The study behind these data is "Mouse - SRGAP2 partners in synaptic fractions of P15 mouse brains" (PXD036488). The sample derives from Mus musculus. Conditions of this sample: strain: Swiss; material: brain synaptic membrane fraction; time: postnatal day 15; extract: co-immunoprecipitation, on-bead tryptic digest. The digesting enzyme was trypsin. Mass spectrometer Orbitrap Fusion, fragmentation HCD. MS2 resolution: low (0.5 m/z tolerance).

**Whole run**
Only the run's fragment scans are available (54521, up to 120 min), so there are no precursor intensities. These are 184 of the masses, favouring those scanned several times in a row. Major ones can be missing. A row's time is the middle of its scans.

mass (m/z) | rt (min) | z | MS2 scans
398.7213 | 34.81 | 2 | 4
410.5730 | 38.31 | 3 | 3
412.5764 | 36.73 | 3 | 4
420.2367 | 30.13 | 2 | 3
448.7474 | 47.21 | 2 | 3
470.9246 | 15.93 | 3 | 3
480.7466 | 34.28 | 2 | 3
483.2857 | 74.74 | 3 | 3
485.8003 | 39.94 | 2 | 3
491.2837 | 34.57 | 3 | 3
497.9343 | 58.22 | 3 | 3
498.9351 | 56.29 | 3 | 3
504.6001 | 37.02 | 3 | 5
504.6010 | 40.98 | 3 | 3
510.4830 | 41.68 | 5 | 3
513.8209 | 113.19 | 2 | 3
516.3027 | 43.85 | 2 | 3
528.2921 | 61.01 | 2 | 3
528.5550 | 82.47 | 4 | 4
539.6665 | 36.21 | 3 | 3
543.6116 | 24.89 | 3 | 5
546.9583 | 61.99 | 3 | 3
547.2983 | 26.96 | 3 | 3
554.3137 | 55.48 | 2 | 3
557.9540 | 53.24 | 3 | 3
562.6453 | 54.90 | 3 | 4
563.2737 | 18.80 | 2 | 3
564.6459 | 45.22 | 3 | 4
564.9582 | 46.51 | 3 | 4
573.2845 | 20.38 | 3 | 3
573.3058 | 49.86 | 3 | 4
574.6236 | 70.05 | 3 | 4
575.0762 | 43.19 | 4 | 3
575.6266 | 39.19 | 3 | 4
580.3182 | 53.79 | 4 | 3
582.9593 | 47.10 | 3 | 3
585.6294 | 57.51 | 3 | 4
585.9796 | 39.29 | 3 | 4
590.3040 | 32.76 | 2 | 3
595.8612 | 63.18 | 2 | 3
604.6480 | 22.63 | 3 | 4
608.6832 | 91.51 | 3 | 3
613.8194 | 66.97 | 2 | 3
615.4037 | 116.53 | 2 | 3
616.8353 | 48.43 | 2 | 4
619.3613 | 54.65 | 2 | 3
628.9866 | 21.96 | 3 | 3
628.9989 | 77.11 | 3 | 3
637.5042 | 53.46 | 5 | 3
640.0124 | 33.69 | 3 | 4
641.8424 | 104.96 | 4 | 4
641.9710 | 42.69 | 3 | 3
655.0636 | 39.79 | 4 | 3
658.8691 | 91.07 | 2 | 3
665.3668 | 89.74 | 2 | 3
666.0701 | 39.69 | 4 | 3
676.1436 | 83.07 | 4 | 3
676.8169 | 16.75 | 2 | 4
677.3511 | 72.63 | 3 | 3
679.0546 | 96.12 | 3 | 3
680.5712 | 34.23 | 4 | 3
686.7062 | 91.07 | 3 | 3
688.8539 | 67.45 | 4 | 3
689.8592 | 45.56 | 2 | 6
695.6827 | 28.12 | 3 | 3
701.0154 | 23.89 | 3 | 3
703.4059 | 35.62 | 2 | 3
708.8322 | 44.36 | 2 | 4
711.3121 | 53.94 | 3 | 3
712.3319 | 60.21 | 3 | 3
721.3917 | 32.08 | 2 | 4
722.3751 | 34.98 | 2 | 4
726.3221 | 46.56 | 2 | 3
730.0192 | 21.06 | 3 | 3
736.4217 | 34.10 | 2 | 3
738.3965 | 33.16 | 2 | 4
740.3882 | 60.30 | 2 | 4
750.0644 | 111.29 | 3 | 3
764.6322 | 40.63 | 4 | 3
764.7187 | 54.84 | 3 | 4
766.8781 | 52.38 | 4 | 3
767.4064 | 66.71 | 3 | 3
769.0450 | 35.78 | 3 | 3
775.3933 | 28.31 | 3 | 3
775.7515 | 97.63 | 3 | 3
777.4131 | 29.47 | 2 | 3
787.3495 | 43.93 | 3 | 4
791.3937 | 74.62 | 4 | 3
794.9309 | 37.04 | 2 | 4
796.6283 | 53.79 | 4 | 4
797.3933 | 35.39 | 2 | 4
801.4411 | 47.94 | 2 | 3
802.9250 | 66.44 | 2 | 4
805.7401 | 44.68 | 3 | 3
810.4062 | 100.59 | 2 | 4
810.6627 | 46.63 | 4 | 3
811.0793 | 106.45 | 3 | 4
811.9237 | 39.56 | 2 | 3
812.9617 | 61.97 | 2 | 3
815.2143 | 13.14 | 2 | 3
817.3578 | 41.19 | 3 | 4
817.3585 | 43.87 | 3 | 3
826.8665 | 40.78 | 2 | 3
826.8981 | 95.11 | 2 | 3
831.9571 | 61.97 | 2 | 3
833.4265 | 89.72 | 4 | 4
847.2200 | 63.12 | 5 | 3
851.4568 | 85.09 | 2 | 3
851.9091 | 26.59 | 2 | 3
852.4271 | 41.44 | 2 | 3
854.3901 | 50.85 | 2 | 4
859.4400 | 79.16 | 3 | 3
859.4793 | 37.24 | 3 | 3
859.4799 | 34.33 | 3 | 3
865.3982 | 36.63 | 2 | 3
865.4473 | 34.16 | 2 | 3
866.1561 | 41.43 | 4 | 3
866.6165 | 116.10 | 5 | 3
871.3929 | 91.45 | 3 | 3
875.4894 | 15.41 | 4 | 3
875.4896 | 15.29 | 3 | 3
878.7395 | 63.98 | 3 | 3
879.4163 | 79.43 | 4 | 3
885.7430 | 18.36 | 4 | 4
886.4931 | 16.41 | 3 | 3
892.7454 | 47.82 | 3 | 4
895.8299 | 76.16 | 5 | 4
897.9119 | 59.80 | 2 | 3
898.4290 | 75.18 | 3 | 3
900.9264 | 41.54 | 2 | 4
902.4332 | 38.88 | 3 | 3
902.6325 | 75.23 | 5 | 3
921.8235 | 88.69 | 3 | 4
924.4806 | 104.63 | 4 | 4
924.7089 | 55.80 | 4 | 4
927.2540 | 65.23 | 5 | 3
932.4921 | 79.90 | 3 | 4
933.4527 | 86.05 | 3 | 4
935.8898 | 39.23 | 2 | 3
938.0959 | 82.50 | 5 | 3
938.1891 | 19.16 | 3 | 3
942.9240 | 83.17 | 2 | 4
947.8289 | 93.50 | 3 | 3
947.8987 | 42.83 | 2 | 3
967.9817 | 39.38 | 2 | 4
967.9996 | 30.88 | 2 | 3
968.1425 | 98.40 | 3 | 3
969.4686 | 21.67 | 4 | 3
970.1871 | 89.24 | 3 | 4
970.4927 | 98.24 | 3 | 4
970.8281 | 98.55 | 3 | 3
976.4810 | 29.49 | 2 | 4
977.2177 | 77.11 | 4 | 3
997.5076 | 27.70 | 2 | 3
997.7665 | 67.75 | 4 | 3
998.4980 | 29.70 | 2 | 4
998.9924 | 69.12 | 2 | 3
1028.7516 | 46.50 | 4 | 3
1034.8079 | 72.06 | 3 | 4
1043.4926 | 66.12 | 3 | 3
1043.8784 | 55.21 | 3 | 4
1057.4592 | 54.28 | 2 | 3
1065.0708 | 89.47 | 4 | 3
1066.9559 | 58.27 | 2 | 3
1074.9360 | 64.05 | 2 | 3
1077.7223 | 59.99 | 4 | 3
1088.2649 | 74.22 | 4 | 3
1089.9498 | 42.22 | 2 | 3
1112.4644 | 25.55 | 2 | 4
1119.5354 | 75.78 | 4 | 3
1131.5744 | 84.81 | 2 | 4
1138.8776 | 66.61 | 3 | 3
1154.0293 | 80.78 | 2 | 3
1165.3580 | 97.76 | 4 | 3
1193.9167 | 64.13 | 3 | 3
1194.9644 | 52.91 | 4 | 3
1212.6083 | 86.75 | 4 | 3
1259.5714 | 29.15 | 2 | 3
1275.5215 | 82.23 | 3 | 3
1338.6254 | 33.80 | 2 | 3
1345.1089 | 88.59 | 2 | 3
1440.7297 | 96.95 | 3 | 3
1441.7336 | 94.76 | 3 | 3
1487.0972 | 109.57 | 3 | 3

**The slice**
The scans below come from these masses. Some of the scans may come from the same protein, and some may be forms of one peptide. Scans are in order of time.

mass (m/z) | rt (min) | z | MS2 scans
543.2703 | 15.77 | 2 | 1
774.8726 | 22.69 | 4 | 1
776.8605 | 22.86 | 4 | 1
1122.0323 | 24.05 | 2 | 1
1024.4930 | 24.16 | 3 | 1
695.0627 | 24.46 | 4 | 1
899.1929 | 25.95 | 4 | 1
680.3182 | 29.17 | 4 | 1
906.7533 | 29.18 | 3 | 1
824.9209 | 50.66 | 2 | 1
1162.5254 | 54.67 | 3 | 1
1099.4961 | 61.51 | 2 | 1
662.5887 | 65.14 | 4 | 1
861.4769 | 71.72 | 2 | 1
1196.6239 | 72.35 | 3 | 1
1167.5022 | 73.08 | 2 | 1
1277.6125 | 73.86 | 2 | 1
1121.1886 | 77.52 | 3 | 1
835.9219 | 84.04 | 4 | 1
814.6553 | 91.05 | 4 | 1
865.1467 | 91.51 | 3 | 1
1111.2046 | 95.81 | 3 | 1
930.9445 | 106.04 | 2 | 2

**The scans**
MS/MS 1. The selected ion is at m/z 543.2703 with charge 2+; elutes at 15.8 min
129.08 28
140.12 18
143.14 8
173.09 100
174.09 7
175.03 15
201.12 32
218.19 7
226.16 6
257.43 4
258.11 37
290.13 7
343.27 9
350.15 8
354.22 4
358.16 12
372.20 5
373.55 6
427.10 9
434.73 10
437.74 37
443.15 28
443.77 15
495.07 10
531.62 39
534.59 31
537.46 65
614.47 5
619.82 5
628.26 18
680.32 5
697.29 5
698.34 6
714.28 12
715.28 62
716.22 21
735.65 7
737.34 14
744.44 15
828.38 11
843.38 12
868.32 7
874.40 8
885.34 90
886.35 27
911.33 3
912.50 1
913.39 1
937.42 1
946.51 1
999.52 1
Possible identities:
1. SLGLSNSHDR (confidence 99%)
Protein: Sterile alpha motif domain-containing protein 14 (Samd14, Q8K070)
Marked peaks: 175.03 y1; 290.13 y2; 427.10 y3; 628.26 y5; 715.28 y6; 358.16 y6++; 828.38 y7; 885.34 y8; 443.15 y8++; 201.12 b2; 258.11 b3; 911.33 b9; 697.29 y6-H2O; 698.34 y6-NH3; 868.32 y8-NH3; 354.22 b4-NH3; 173.09 a2; 343.27 a4; 534.59 precursor-H2O++; 716.22 y6 13C; 886.35 y8 13C; 912.50 b9 13C

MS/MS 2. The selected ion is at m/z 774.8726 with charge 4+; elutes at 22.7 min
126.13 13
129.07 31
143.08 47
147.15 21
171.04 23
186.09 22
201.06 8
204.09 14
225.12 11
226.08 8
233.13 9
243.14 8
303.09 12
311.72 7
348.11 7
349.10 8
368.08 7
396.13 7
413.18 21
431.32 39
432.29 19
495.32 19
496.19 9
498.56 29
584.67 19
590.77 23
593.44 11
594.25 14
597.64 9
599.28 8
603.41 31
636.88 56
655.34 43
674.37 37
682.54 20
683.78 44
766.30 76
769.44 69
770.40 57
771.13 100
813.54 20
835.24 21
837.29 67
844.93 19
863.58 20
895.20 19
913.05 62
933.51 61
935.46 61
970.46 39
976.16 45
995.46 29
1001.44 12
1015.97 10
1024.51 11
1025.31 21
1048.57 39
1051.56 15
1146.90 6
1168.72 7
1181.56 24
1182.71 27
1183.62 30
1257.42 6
Possible identities:
1. AVQNSSRHDGKEVDEGDSHLNVQVSNFK (confidence 99%)
Protein: Metadherin (Mtdh, F6ZQL0)
Marked peaks: 147.15 y1; 495.32 y4; 594.25 y5; 935.46 y8; 1048.57 y9; 593.44 y10++; 636.88 y11++; 844.93 y15++; 682.54 y18+++; 1051.56 y19++; 933.51 y25+++; 976.16 y26+++; 171.04 b2; 413.18 b4; 995.46 b9; 498.56 b9++; 655.34 b12++; 913.05 b17++; 1025.31 b19++; 683.78 b19+++; 835.24 b23+++; 129.07 y1-H2O; 396.13 b4-NH3; 1015.97 b19-H2O++; 143.08 a2; 590.77 b11++ or y16-H2O+++

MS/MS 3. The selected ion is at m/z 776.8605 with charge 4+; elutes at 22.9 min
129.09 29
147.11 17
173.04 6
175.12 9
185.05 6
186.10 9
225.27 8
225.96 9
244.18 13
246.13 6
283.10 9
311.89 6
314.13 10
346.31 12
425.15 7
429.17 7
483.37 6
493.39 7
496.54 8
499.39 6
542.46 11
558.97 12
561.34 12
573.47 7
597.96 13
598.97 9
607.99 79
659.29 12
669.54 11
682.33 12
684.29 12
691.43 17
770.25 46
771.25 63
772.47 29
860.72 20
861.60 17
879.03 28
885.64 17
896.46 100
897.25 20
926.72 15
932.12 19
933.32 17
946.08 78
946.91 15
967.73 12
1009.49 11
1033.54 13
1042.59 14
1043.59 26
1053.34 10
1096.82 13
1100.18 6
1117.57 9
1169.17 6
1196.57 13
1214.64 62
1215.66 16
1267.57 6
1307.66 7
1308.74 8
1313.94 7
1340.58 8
Possible identities:
1. SSDDSWGRGSHGTSSSEAVPGQEELSKQAK (confidence 90%)
Protein: Rab11 family-interacting protein 5 (Rab11fip5, Q6ZQ33)
Marked peaks: 147.11 y1; 346.31 y3; 561.34 y5; 1117.57 y10; 1214.64 y11; 607.99 y11++; 1313.94 y12; 175.12 b2; 860.72 b17++; 896.46 b18++; 597.96 b18+++; 946.08 b19++; 129.09 y1-H2O; 1042.59 y9-H2O; 1043.59 y9-NH3; 1196.57 y11-H2O; 879.03 y17-H2O++; 1215.66 y11 13C

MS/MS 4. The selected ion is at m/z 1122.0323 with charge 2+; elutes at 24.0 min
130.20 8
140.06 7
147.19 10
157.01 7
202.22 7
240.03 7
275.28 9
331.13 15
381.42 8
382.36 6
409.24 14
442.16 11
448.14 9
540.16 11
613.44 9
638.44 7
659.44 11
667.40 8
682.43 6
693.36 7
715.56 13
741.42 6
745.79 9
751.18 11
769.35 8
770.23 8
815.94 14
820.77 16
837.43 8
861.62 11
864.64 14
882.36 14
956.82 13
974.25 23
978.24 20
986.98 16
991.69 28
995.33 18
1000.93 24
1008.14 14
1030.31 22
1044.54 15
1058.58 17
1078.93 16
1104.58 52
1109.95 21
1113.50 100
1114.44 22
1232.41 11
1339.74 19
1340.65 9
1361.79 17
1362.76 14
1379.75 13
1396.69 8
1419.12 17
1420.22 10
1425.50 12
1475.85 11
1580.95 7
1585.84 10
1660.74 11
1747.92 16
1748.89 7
Possible identities:
1. SPSHSSWLSTEGGRDSIQSPK (confidence 90%)
Protein: Rab11 family-interacting protein 5 (Rab11fip5, Q6ZQ33)
Marked peaks: 147.19 y1; 331.13 y3; 659.44 y6; 1044.54 y10; 1361.79 y13; 1660.74 y15; 1747.92 y16; 1030.31 y19++; 1078.93 y20++; 409.24 b4; 769.35 b7; 882.36 b8; 130.20 y1-NH3; 442.16 y4-NH3; 751.18 b7-H2O; 157.01 a2; 381.42 a4; 741.42 a7; 1113.50 precursor-H2O++; 1362.76 y13 13C; 1748.89 y16 13C

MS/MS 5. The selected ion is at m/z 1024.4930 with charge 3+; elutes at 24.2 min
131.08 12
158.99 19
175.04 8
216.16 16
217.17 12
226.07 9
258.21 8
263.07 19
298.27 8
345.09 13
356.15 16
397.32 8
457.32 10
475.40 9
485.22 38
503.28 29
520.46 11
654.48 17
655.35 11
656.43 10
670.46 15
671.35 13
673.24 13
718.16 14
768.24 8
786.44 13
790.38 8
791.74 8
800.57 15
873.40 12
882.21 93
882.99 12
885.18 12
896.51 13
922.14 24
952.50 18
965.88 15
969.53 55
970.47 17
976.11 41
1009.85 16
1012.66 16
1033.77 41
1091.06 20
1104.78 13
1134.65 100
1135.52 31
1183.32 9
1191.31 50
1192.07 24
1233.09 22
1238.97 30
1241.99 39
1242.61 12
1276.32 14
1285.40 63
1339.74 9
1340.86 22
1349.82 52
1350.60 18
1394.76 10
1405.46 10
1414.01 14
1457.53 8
Possible identities:
1. SASQESTLSDDSTPPSSSPKIPGGPRQETK (confidence 90%)
Protein: Sterile alpha motif domain-containing protein 14 (Samd14, Q8K070)
Marked peaks: 969.53 y9; 654.48 y12++; 1394.76 y13; 882.21 y17++; 1033.77 y20++; 1091.06 y21++; 1134.65 y22++; 1191.31 y23++; 1241.99 y24++; 1285.40 y25++; 1349.82 y26++; 1414.01 y27++; 1457.53 y28++; 158.99 b2; 503.28 b5; 952.50 y9-NH3; 1340.86 y26-H2O++; 356.15 b4-H2O; 673.24 b7-H2O; 786.44 b8-H2O; 131.08 a2; 485.22 b5-H2O or y9++; 976.11 y19++ or b29+++; 970.47 y9 13C

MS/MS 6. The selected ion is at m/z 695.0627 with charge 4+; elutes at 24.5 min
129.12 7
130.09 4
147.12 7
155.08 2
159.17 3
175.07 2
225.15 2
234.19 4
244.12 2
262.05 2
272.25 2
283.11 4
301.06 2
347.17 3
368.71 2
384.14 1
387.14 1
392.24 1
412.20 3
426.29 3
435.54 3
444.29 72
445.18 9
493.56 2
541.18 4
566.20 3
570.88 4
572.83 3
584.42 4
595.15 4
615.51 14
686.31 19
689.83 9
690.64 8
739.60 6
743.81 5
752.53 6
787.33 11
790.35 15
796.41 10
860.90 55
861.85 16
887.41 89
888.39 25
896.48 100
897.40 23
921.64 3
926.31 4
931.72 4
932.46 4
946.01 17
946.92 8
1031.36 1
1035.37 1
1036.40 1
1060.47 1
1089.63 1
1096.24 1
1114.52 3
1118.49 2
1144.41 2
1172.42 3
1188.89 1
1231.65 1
Compared with scan 3, the neutral mass is about 327.19 Da lighter. Recurring here: scan 3's b2, b17++, b18++ and b19++. Moved by the same mass: that scan's y5 to 234.19 (y2 here), y10 to 790.35 (y7 here), y11 to 887.41 (y8 here).
Possible identities:
1. SSDDSWGRGSHGTSSSEAVPGQEELSK (confidence 99%)
Protein: Rab11 family-interacting protein 5 (Rab11fip5, Q6ZQ33)
Marked peaks: 234.19 y2; 347.17 y3; 790.35 y7; 887.41 y8; 175.07 b2; 1035.37 b10; 1172.42 b11; 615.51 b12++; 796.41 b16++; 860.90 b17++; 896.48 b18++; 946.01 b19++; 129.12 y1-H2O; 743.81 b15-H2O++; 787.33 b16-H2O++; 262.05 a3; 444.29 b13+++ or y8++; 159.17 immonium W; 888.39 y8 13C

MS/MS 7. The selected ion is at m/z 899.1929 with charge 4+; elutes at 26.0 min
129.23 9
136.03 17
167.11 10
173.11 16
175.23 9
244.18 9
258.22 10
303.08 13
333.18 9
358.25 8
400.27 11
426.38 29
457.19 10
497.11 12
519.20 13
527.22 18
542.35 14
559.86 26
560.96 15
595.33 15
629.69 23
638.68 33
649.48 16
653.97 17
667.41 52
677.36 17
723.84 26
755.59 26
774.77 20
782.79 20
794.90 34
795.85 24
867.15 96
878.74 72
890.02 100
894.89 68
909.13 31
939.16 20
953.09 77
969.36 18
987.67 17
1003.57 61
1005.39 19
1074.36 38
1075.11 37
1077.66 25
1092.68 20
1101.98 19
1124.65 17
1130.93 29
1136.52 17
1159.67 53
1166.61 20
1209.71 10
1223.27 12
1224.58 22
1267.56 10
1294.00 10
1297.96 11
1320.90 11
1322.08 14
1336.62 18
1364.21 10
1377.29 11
Possible identities:
1. YRPLHNAASHEGLAATSGSPPRSAPSSDSSPSFVR (confidence 90%)
Protein: Sterile alpha motif domain-containing protein 14 (Samd14, Q8K070)
Marked peaks: 175.23 y1; 953.09 y19++; 1003.57 y20++; 1074.36 y22++; 1130.93 y23++; 1159.67 y24++; 1224.58 y25++; 1336.62 y27++; 667.41 b5; 638.68 b11++; 723.84 b13++; 794.90 b15++; 1136.52 b22++; 400.27 b3-NH3; 303.08 b2-NH3 or y5++; 894.89 precursor-H2O++++; 136.03 immonium Y

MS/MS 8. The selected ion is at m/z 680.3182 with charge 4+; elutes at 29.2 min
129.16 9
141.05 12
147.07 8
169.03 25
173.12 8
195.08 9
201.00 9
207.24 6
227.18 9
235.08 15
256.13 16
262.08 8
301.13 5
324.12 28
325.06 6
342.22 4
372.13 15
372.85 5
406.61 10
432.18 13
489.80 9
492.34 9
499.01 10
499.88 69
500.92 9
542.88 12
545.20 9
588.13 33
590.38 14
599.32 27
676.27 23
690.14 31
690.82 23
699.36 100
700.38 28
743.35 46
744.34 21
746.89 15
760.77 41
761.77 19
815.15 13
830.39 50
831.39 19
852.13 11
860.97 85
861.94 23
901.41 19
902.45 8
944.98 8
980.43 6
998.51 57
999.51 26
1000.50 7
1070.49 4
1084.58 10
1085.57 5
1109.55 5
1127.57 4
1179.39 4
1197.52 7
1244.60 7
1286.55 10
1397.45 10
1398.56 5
Possible identities:
1. AEPHSEDDSRDASPPEPASPTIGLDK (confidence 99%)
Protein: Sterile alpha motif domain-containing protein 14 (Samd14, Q8K070)
Marked peaks: 147.07 y1; 262.08 y2; 432.18 y4; 545.20 y5; 743.35 y7; 372.13 y7++; 830.39 y8; 901.41 y9; 998.51 y10; 499.88 y10++; 1127.57 y11; 201.00 b2; 1397.45 b13; 699.36 b13++; 499.01 b14+++; 860.97 b16++; 944.98 b18++; 1286.55 b25++; 129.16 y1-H2O; 980.43 y10-H2O; 1109.55 y11-H2O; 173.12 a2; 690.14 y20+++ or b13-H2O++; 744.34 y7 13C; 831.39 y8 13C; 902.45 y9 13C; 999.51 y10 13C; 1398.56 b13 13C

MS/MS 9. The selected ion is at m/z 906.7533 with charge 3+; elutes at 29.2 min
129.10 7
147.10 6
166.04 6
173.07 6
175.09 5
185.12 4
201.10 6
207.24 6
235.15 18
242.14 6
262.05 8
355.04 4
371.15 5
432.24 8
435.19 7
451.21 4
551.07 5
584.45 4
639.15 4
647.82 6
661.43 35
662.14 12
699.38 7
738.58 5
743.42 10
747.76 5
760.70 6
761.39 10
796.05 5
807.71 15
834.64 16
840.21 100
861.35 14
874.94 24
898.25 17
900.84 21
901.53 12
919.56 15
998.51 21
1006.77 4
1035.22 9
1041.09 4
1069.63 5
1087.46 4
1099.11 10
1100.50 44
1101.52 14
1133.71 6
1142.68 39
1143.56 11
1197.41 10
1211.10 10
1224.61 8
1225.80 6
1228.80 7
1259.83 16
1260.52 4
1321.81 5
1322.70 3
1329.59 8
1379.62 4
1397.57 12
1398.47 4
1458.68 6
Same neutral mass as scan 8, at another charge and at about the same time. Shared peaks include that scan's b13++, b16++, y1, y2, y4, y7, y9 and y10.
Possible identities:
1. AEPHSEDDSRDASPPEPASPTIGLDK (confidence 99%)
Protein: Sterile alpha motif domain-containing protein 14 (Samd14, Q8K070)
Marked peaks: 147.10 y1; 262.05 y2; 432.24 y4; 743.42 y7; 901.53 y9; 451.21 y9++; 998.51 y10; 1224.61 y12; 1321.81 y13; 661.43 y13++; 584.45 y17+++; 919.56 y18++; 1099.11 y21++; 1142.68 y22++; 1211.10 y23++; 807.71 y23+++; 1259.83 y24++; 840.21 y24+++; 201.10 b2; 435.19 b4; 1397.57 b13; 699.38 b13++; 747.76 b14++; 861.35 b16++; 1087.46 b21++; 129.10 y1-H2O; 1133.71 y22-H2O++; 1379.62 b13-H2O; 173.07 a2; 1225.80 y12 13C; 1322.70 y13 13C; 1398.47 b13 13C

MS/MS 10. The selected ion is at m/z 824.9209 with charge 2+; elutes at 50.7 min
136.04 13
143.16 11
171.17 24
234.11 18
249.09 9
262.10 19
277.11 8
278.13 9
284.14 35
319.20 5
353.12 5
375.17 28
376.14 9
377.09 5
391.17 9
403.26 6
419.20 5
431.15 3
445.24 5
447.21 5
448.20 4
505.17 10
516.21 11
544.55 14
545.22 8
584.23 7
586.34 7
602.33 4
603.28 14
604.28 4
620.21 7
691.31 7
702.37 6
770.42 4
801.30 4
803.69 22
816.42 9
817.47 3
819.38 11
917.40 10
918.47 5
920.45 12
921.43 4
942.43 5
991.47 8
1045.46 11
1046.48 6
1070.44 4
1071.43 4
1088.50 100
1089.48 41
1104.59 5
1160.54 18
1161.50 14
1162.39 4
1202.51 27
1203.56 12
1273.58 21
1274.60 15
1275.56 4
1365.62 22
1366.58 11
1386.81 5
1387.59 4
Possible identities:
1. AVIYNPATQADWTAK (confidence 99%)
Protein: Myosin-10 (Myh10, Q61879)
Marked peaks: 319.20 y3; 505.17 y4; 620.21 y5; 691.31 y6; 819.38 y7; 920.45 y8; 991.47 y9; 1088.50 y10; 545.22 y10++; 1202.51 y11; 1365.62 y12; 171.17 b2; 284.14 b3; 447.21 b4; 603.28 y5-NH3; 801.30 y7-H2O; 1070.44 y10-H2O; 143.16 a2; 419.20 a4; 136.04 immonium Y; 604.28 y5-NH3 13C; 921.43 y8 13C; 1089.48 y10 13C; 1203.56 y11 13C; 1366.58 y12 13C

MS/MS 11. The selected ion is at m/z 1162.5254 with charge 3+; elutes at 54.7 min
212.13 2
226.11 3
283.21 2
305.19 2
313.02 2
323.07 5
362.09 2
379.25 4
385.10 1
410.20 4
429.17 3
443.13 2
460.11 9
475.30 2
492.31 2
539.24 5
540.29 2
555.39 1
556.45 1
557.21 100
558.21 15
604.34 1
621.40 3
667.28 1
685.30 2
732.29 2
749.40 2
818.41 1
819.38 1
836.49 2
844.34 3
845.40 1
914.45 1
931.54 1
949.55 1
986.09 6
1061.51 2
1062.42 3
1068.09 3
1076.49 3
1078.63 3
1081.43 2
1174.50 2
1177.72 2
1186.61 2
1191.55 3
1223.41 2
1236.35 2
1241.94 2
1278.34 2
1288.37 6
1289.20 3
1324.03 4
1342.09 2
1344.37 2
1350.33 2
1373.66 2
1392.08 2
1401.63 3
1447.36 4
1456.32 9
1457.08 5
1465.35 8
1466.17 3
Possible identities:
1. QLHIEGASLELSDDDTESKTSDVNDTQPPQSE (confidence 99%)
Protein: Myosin-10 (Myh10, Q61879)
Marked peaks: 460.11 y4; 557.21 y5; 379.25 b3; 492.31 b4; 621.40 b5; 749.40 b7; 836.49 b8; 1078.63 b10; 1191.55 b11; 1186.61 b22++; 1236.35 b23++; 1465.35 b27++; 539.24 y5-H2O; 362.09 b3-NH3; 1061.51 b10-NH3; 1177.72 b22-H2O++; 1456.32 b27-H2O++; 540.29 y5-H2O 13C; 558.21 y5 13C

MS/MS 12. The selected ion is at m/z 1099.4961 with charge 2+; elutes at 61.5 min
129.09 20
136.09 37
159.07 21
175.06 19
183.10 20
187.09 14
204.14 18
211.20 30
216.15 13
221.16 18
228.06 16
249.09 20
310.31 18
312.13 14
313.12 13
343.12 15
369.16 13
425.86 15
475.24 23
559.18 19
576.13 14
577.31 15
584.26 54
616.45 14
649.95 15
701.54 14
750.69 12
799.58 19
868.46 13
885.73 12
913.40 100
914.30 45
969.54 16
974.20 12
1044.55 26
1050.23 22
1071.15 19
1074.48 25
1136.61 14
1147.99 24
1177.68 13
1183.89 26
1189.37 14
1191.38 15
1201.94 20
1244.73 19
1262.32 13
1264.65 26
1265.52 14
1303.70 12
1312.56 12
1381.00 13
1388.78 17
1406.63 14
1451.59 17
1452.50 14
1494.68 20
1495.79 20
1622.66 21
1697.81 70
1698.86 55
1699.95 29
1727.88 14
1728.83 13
Possible identities:
1. SSSSNLGADDGYMPMTPGAALR (confidence 90%)
Protein: Insulin receptor substrate 2 (Irs2, P81122)
Marked peaks: 584.26 y6; 913.40 y9; 1044.55 y10; 1264.65 y12; 1494.68 y14; 1622.66 y16; 868.46 y17++; 576.13 b6; 559.18 b6-NH3; 175.06 b2 or y1; 136.09 immonium Y; 914.30 y9 13C; 1265.52 y12 13C; 1495.79 y14 13C

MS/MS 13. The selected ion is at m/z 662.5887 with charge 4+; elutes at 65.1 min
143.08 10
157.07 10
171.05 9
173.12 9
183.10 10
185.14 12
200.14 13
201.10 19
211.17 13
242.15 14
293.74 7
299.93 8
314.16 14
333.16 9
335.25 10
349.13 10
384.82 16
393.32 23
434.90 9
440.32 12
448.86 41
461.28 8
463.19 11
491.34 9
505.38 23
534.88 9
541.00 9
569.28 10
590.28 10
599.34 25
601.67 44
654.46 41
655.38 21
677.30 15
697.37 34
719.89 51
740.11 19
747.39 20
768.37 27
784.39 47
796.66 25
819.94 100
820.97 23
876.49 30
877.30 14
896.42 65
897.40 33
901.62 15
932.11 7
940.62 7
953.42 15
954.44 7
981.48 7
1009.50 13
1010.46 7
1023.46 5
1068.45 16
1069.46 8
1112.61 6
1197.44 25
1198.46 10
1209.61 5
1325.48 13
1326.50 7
Possible identities:
1. VARELQAQIAELQEDFESEKASR (confidence 99%)
Protein: Myosin-10 (Myh10, Q61879)
Marked peaks: 333.16 y3; 461.28 y4; 590.28 y5; 677.30 y6; 953.42 y8; 1068.45 y9; 534.88 y9++; 1197.44 y10; 599.34 y10++; 1325.48 y11; 719.89 y12++; 784.39 y13++; 819.94 y14++; 876.49 y15++; 940.62 y16++; 171.05 b2; 569.28 b5; 697.37 b6; 349.13 b6++; 768.37 b7; 384.82 b7++; 896.42 b8; 448.86 b8++; 1009.50 b9; 505.38 b9++; 1209.61 b11; 157.07 y1-H2O; 654.46 y11-H2O++; 143.08 a2; 981.48 a9; 897.40 b8 13C; 954.44 y8 13C; 1010.46 b9 13C; 1069.46 y9 13C; 1198.46 y10 13C; 1326.50 y11 13C

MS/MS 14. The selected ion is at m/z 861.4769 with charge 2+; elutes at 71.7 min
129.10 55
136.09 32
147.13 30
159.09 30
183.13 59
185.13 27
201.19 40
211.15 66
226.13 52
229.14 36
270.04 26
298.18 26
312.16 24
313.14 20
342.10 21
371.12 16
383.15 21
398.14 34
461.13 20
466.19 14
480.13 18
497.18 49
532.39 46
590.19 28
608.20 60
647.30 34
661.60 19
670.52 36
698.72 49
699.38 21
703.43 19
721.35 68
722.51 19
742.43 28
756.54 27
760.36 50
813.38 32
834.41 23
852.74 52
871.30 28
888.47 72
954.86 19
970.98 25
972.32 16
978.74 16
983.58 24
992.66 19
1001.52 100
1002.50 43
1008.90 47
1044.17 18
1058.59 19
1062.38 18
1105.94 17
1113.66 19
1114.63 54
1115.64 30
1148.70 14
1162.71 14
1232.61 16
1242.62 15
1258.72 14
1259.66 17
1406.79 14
Possible identities:
1. [Gln->pyro-Glu]-QVDGPQLLQLDGSKLK (confidence 99%)
Protein: Sterile alpha motif domain-containing protein 14 (Samd14, Q8K070)
Marked peaks: 147.13 y1; 532.39 y5; 647.30 y6; 760.36 y7; 888.47 y8; 1001.52 y9; 1114.63 y10; 1242.62 y11; 670.52 y12++; 698.72 y13++; 756.54 y14++; 211.15 b2; 383.15 b4; 480.13 b5; 608.20 b6; 721.35 b7; 834.41 b8; 129.10 y1-H2O; 742.43 y7-H2O; 983.58 y9-H2O; 590.19 b6-H2O; 703.43 b7-H2O; 1058.59 b10-NH3; 183.13 a2; 298.18 a3; 852.74 precursor-H2O++; 722.51 b7 13C; 1002.50 y9 13C; 1115.64 y10 13C

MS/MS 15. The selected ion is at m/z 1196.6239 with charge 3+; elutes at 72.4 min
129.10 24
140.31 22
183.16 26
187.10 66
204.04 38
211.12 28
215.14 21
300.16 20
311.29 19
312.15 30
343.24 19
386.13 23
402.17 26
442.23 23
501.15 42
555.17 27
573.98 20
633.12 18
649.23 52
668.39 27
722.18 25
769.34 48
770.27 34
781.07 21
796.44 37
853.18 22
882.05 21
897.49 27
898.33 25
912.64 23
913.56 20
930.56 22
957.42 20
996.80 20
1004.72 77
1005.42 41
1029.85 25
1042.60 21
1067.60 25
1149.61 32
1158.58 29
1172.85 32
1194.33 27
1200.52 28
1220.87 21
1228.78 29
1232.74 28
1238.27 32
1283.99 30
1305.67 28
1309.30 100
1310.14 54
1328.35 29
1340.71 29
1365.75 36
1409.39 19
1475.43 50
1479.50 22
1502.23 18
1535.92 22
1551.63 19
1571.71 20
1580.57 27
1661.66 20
Possible identities:
1. SVIEPLPVTPTRDVATSPISPTEN[Deamidated]NTTPPDALTR (confidence 20%)
2. SVIEPLPVTPTRDVATSPISPTENN[Deamidated]TTPPDALTR (confidence 15%)
3. another sequence or form (confidence 65%)
Protein: non-specific serine/threonine protein kinase (Pak1, G5E884), if the peptide is right
Marked peaks (first sequence): 769.34 y7; 1200.52 y11; 1042.60 y20++; 1149.61 y22++; 1475.43 y28++; 1580.57 y30++; 187.10 b2; 300.16 b3; 215.14 b4++; 1309.30 b25++; 442.23 y4-H2O; 1067.60 y10-H2O

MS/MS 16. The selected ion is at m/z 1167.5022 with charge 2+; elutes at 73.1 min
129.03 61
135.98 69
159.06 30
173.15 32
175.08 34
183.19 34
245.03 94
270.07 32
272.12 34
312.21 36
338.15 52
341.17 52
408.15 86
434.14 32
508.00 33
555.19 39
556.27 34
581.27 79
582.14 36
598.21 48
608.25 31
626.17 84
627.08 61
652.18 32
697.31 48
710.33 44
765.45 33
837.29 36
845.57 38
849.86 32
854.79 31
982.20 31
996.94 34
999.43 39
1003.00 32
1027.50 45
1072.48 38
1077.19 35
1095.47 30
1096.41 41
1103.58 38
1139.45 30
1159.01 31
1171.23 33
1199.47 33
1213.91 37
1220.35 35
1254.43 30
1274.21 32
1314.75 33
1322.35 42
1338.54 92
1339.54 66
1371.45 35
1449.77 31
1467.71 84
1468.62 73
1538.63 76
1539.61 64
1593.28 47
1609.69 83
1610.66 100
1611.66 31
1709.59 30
Possible identities:
1. DEYFAVAAENEQEQEGWYR (confidence 99%)
Protein: Insulin receptor substrate 2 (Irs2, P81122)
Marked peaks: 175.08 y1; 338.15 y2; 581.27 y4; 710.33 y5; 1095.47 y8; 1338.54 y10; 1467.71 y11; 1538.63 y12; 1609.69 y13; 854.79 y14++; 245.03 b2; 408.15 b3; 555.19 b4; 626.17 b5; 608.25 b5-H2O; 697.31 a6; 135.98 immonium Y; 159.06 immonium W; 582.14 y4 13C; 1339.54 y10 13C; 1468.62 y11 13C; 1539.61 y12 13C; 1610.66 y13 13C

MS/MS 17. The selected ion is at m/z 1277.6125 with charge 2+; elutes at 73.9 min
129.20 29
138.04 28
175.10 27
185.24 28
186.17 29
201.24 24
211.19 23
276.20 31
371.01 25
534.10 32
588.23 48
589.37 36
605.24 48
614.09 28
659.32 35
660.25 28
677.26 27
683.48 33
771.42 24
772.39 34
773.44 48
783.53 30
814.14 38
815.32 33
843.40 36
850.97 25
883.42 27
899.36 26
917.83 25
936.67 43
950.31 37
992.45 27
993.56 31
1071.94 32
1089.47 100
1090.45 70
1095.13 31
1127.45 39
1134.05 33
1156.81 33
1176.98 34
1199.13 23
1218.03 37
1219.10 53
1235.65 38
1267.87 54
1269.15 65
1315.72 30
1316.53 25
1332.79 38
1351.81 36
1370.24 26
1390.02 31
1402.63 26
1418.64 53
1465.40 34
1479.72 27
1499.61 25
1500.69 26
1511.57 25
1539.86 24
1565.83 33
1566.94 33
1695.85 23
Possible identities:
1. SPGEYVNIEFGSGQPGYLAGPATSR (confidence 99%)
Protein: Insulin receptor substrate 1 (Irs1, P35569)
Marked peaks: 175.10 y1; 588.23 y6; 659.32 y7; 772.39 y8; 992.45 y10; 1089.47 y11; 1418.64 y15; 1565.83 y16; 783.53 y16++; 185.24 b2; 371.01 b4; 534.10 b5; 843.40 b8-NH3; 605.24 a6; 1090.45 y11 13C; 1566.94 y16 13C

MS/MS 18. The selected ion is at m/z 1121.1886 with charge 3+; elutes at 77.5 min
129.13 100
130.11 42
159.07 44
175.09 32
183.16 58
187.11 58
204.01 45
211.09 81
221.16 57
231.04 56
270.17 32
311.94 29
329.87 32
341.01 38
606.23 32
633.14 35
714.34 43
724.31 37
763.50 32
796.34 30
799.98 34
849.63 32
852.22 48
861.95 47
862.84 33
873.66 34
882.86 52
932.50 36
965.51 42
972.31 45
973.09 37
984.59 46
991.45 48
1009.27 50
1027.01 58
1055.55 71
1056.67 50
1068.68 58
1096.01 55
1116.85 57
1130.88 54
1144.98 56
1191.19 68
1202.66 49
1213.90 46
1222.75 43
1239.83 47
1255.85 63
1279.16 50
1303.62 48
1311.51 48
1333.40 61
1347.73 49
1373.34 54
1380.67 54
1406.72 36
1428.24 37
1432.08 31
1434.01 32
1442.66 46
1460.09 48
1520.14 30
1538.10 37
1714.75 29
Possible identities: not identified

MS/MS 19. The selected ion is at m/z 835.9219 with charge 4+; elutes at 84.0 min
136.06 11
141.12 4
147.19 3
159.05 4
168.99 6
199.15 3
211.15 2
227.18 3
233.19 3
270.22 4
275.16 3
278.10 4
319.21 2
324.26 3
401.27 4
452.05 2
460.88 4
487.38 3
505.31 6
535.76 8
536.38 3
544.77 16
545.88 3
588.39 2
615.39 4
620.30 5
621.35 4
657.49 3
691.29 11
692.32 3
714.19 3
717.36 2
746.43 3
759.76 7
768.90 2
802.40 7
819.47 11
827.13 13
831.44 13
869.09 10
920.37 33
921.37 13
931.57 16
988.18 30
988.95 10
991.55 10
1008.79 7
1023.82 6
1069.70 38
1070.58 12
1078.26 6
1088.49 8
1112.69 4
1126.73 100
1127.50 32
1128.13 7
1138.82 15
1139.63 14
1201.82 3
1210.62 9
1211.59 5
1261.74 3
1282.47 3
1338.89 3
Possible identities:
1. TGLEDPERYLFVDRAVIYNPATQADWTAK isolated at M+1 (confidence 90%)
Protein: Myosin-10 (Myh10, Q61879)
Marked peaks: 147.19 y1; 319.21 y3; 505.31 y4; 620.30 y5; 691.29 y6; 819.47 y7; 920.37 y8; 460.88 y8++; 991.55 y9; 1088.49 y10; 544.77 y10++; 931.57 b16++; 988.18 b17++; 1069.70 b18++; 1126.73 b19++; 1210.62 b21++; 802.40 y7-NH3; 141.12 b2-H2O; 831.44 precursor-H2O++++; 136.06 immonium Y; 692.32 y6 13C; 921.37 y8 13C

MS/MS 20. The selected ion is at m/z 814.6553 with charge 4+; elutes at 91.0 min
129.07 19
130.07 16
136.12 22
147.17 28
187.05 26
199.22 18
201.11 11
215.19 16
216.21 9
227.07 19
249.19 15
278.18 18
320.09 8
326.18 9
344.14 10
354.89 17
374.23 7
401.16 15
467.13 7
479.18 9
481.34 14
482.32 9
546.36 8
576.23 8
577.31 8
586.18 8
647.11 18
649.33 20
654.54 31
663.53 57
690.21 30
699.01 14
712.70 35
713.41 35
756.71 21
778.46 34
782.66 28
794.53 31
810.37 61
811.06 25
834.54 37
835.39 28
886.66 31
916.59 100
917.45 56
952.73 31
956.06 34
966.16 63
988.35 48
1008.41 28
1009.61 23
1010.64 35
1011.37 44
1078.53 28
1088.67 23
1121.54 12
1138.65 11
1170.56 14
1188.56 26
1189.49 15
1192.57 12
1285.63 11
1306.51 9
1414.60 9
Possible identities:
1. ERDPFEVDLSHVYLAYTEESLRQSLMK (confidence 99%)
Protein: Kinesin-like protein KIF3A (Kif3a, P28741)
Marked peaks: 147.17 y1; 278.18 y2; 546.36 y9++; 778.46 y13++; 916.59 y15++; 966.16 y16++; 690.21 y17+++; 1078.53 y18++; 1192.57 y20++; 1306.51 y22++; 952.73 y24+++; 401.16 b3; 201.11 b3++; 988.35 b8; 1188.56 b10; 663.53 b11++; 712.70 b12++; 794.53 b13++; 886.66 b15++; 956.06 b24+++; 129.07 y1-H2O; 374.23 y3-NH3; 1170.56 b10-H2O; 1138.65 b19-H2O++; 810.37 precursor-H2O++++; 136.12 immonium Y; 1189.49 b10 13C

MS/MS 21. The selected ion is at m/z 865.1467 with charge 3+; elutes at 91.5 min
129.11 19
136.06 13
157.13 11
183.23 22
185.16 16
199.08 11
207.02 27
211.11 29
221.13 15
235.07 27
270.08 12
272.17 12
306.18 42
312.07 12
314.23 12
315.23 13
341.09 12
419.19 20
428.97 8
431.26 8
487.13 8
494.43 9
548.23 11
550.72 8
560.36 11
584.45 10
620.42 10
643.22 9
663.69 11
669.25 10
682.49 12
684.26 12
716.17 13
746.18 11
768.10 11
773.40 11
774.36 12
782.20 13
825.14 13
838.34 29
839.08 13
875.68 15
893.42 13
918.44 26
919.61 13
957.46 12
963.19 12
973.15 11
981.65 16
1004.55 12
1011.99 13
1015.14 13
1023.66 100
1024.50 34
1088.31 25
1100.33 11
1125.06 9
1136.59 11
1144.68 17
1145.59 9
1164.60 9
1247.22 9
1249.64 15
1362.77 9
Possible identities:
1. SFALEPLSTTALILEDRPPNLPAK (confidence 90%)
Protein: TBC1 domain family member 12 (Tbc1d12, Q6A039)
Marked peaks: 315.23 y3; 1136.59 y10; 1249.64 y11; 1362.77 y12; 1023.66 y19++; 1088.31 y20++; 1144.68 y21++; 235.07 b2; 306.18 b3; 419.19 b4; 548.23 b5; 129.11 y1-H2O; 487.13 y13-NH3+++; 207.02 a2; 918.44 y17++ or a9

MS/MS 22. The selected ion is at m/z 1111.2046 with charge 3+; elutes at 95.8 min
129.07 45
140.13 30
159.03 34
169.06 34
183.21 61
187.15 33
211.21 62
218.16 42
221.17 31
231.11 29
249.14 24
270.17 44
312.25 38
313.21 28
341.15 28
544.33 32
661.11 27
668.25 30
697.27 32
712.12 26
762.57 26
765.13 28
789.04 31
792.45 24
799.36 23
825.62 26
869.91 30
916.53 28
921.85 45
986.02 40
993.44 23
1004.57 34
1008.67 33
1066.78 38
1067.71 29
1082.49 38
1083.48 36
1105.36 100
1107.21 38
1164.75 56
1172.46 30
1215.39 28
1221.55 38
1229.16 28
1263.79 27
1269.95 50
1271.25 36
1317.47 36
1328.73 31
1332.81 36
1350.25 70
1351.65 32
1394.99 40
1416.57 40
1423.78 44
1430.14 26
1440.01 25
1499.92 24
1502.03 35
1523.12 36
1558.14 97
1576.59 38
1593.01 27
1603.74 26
Possible identities:
1. RALEQQVEEMRTQLEELEDELQATEDAK (confidence 90%)
Protein: Myosin-10 (Myh10, Q61879)
Marked peaks: 218.16 y2; 762.57 y7; 1004.57 y9; 869.91 y22+++; 341.15 b3; 825.62 b7; 921.85 b15++; 986.02 b16++; 1107.21 b18++; 1164.75 b19++; 1229.16 b20++; 1499.92 b25++; 1558.14 b26++; 1593.01 b27++; 129.07 a1 or y1-H2O; 1105.36 precursor-H2O+++

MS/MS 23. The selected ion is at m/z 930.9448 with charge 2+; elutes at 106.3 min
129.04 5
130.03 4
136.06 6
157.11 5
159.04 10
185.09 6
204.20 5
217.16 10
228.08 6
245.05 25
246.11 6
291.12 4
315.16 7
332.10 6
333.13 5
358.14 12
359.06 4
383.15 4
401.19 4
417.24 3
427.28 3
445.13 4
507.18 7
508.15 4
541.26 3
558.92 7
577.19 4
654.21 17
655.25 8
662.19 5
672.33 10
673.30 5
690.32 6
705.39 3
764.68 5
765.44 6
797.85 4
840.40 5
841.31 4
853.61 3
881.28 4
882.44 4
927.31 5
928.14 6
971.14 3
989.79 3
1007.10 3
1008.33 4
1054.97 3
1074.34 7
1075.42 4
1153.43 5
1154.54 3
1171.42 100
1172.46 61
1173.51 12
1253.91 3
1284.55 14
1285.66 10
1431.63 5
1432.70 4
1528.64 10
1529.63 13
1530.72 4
Possible identities:
1. TGSSPFLPFSWFTDSGK (confidence 99%)
Protein: Sterile alpha motif domain-containing protein 14 (Samd14, Q8K070)
Marked peaks: 204.20 y2; 291.12 y3; 507.18 y5; 654.21 y6; 840.40 y7; 927.31 y8; 1074.34 y9; 1171.42 y10; 1284.55 y11; 1431.63 y12; 1528.64 y13; 577.19 b6; 690.32 b7; 129.04 y1-H2O; 1153.43 y10-H2O; 228.08 b3-H2O; 315.16 b4-H2O; 672.33 b7-H2O; 662.19 a7; 655.25 y6 13C; 1075.42 y9 13C; 1172.46 y10 13C; 1285.66 y11 13C; 1432.70 y12 13C

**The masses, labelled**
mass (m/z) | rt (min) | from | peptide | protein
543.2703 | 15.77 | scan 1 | SLGLSNSHDR | Samd14
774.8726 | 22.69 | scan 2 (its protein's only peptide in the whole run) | AVQNSSRHDGKEVDEGDSHLNVQVSNFK | Mtdh (rests on one peptide)
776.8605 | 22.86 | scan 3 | SSDDSWGRGSHGTSSSEAVPGQEELSKQAK | Rab11fip5
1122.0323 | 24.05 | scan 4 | SPSHSSWLSTEGGRDSIQSPK | Rab11fip5
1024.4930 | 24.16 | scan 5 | SASQESTLSDDSTPPSSSPKIPGGPRQETK | Samd14
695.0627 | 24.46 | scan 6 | SSDDSWGRGSHGTSSSEAVPGQEELSK | Rab11fip5
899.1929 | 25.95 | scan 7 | YRPLHNAASHEGLAATSGSPPRSAPSSDSSPSFVR | Samd14
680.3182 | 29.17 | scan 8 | AEPHSEDDSRDASPPEPASPTIGLDK | Samd14
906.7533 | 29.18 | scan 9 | AEPHSEDDSRDASPPEPASPTIGLDK | Samd14
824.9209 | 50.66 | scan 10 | AVIYNPATQADWTAK | Myh10
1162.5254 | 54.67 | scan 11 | QLHIEGASLELSDDDTESKTSDVNDTQPPQSE | Myh10
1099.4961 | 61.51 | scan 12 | SSSSNLGADDGYMPMTPGAALR | Irs2
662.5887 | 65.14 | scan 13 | VARELQAQIAELQEDFESEKASR | Myh10
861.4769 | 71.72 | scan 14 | [Gln->pyro-Glu]-QVDGPQLLQLDGSKLK | Samd14
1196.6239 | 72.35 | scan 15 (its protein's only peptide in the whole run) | SVIEPLPVTPTRDVATSPISPTEN[Deamidated]NTTPPDALTR (only a guess) | Pak1, if the peptide is right (rests on one peptide)
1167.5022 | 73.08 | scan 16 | DEYFAVAAENEQEQEGWYR | Irs2
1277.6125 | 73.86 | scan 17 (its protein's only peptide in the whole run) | SPGEYVNIEFGSGQPGYLAGPATSR | Irs1 (rests on one peptide)
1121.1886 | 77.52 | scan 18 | no label | -
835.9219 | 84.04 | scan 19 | TGLEDPERYLFVDRAVIYNPATQADWTAK isolated at M+1 | Myh10
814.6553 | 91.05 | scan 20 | ERDPFEVDLSHVYLAYTEESLRQSLMK | Kif3a
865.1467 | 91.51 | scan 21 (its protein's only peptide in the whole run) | SFALEPLSTTALILEDRPPNLPAK | Tbc1d12 (rests on one peptide)
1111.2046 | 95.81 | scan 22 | RALEQQVEEMRTQLEELEDELQATEDAK | Myh10
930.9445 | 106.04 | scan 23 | TGSSPFLPFSWFTDSGK | Samd14

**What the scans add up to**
- Scans 1, 5, 7, 8, 9, 14 and 23: 6 peptides of Sterile alpha motif domain-containing protein 14 (Samd14, Q8K070). These scans cover residues 122-156, 161-186, 230-246, 271-300 and 351-376 of its 417 residues.
- Scans 3, 4 and 6: 3 peptides of Rab11 family-interacting protein 5 (Rab11fip5, Q6ZQ33). These scans cover residues 313-333 and 417-446 of its 1353 residues.
- Scans 10, 11, 13, 19 and 22: 5 peptides of Myosin-10 (Myh10, Q61879). These scans cover residues 5-33, 1112-1134, 1535-1562 and 1945-1976 of its 1976 residues.
- Scans 12 and 16: 2 peptides of Insulin receptor substrate 2 (Irs2, P81122). These scans cover residues 119-137 and 638-659 of its 1321 residues.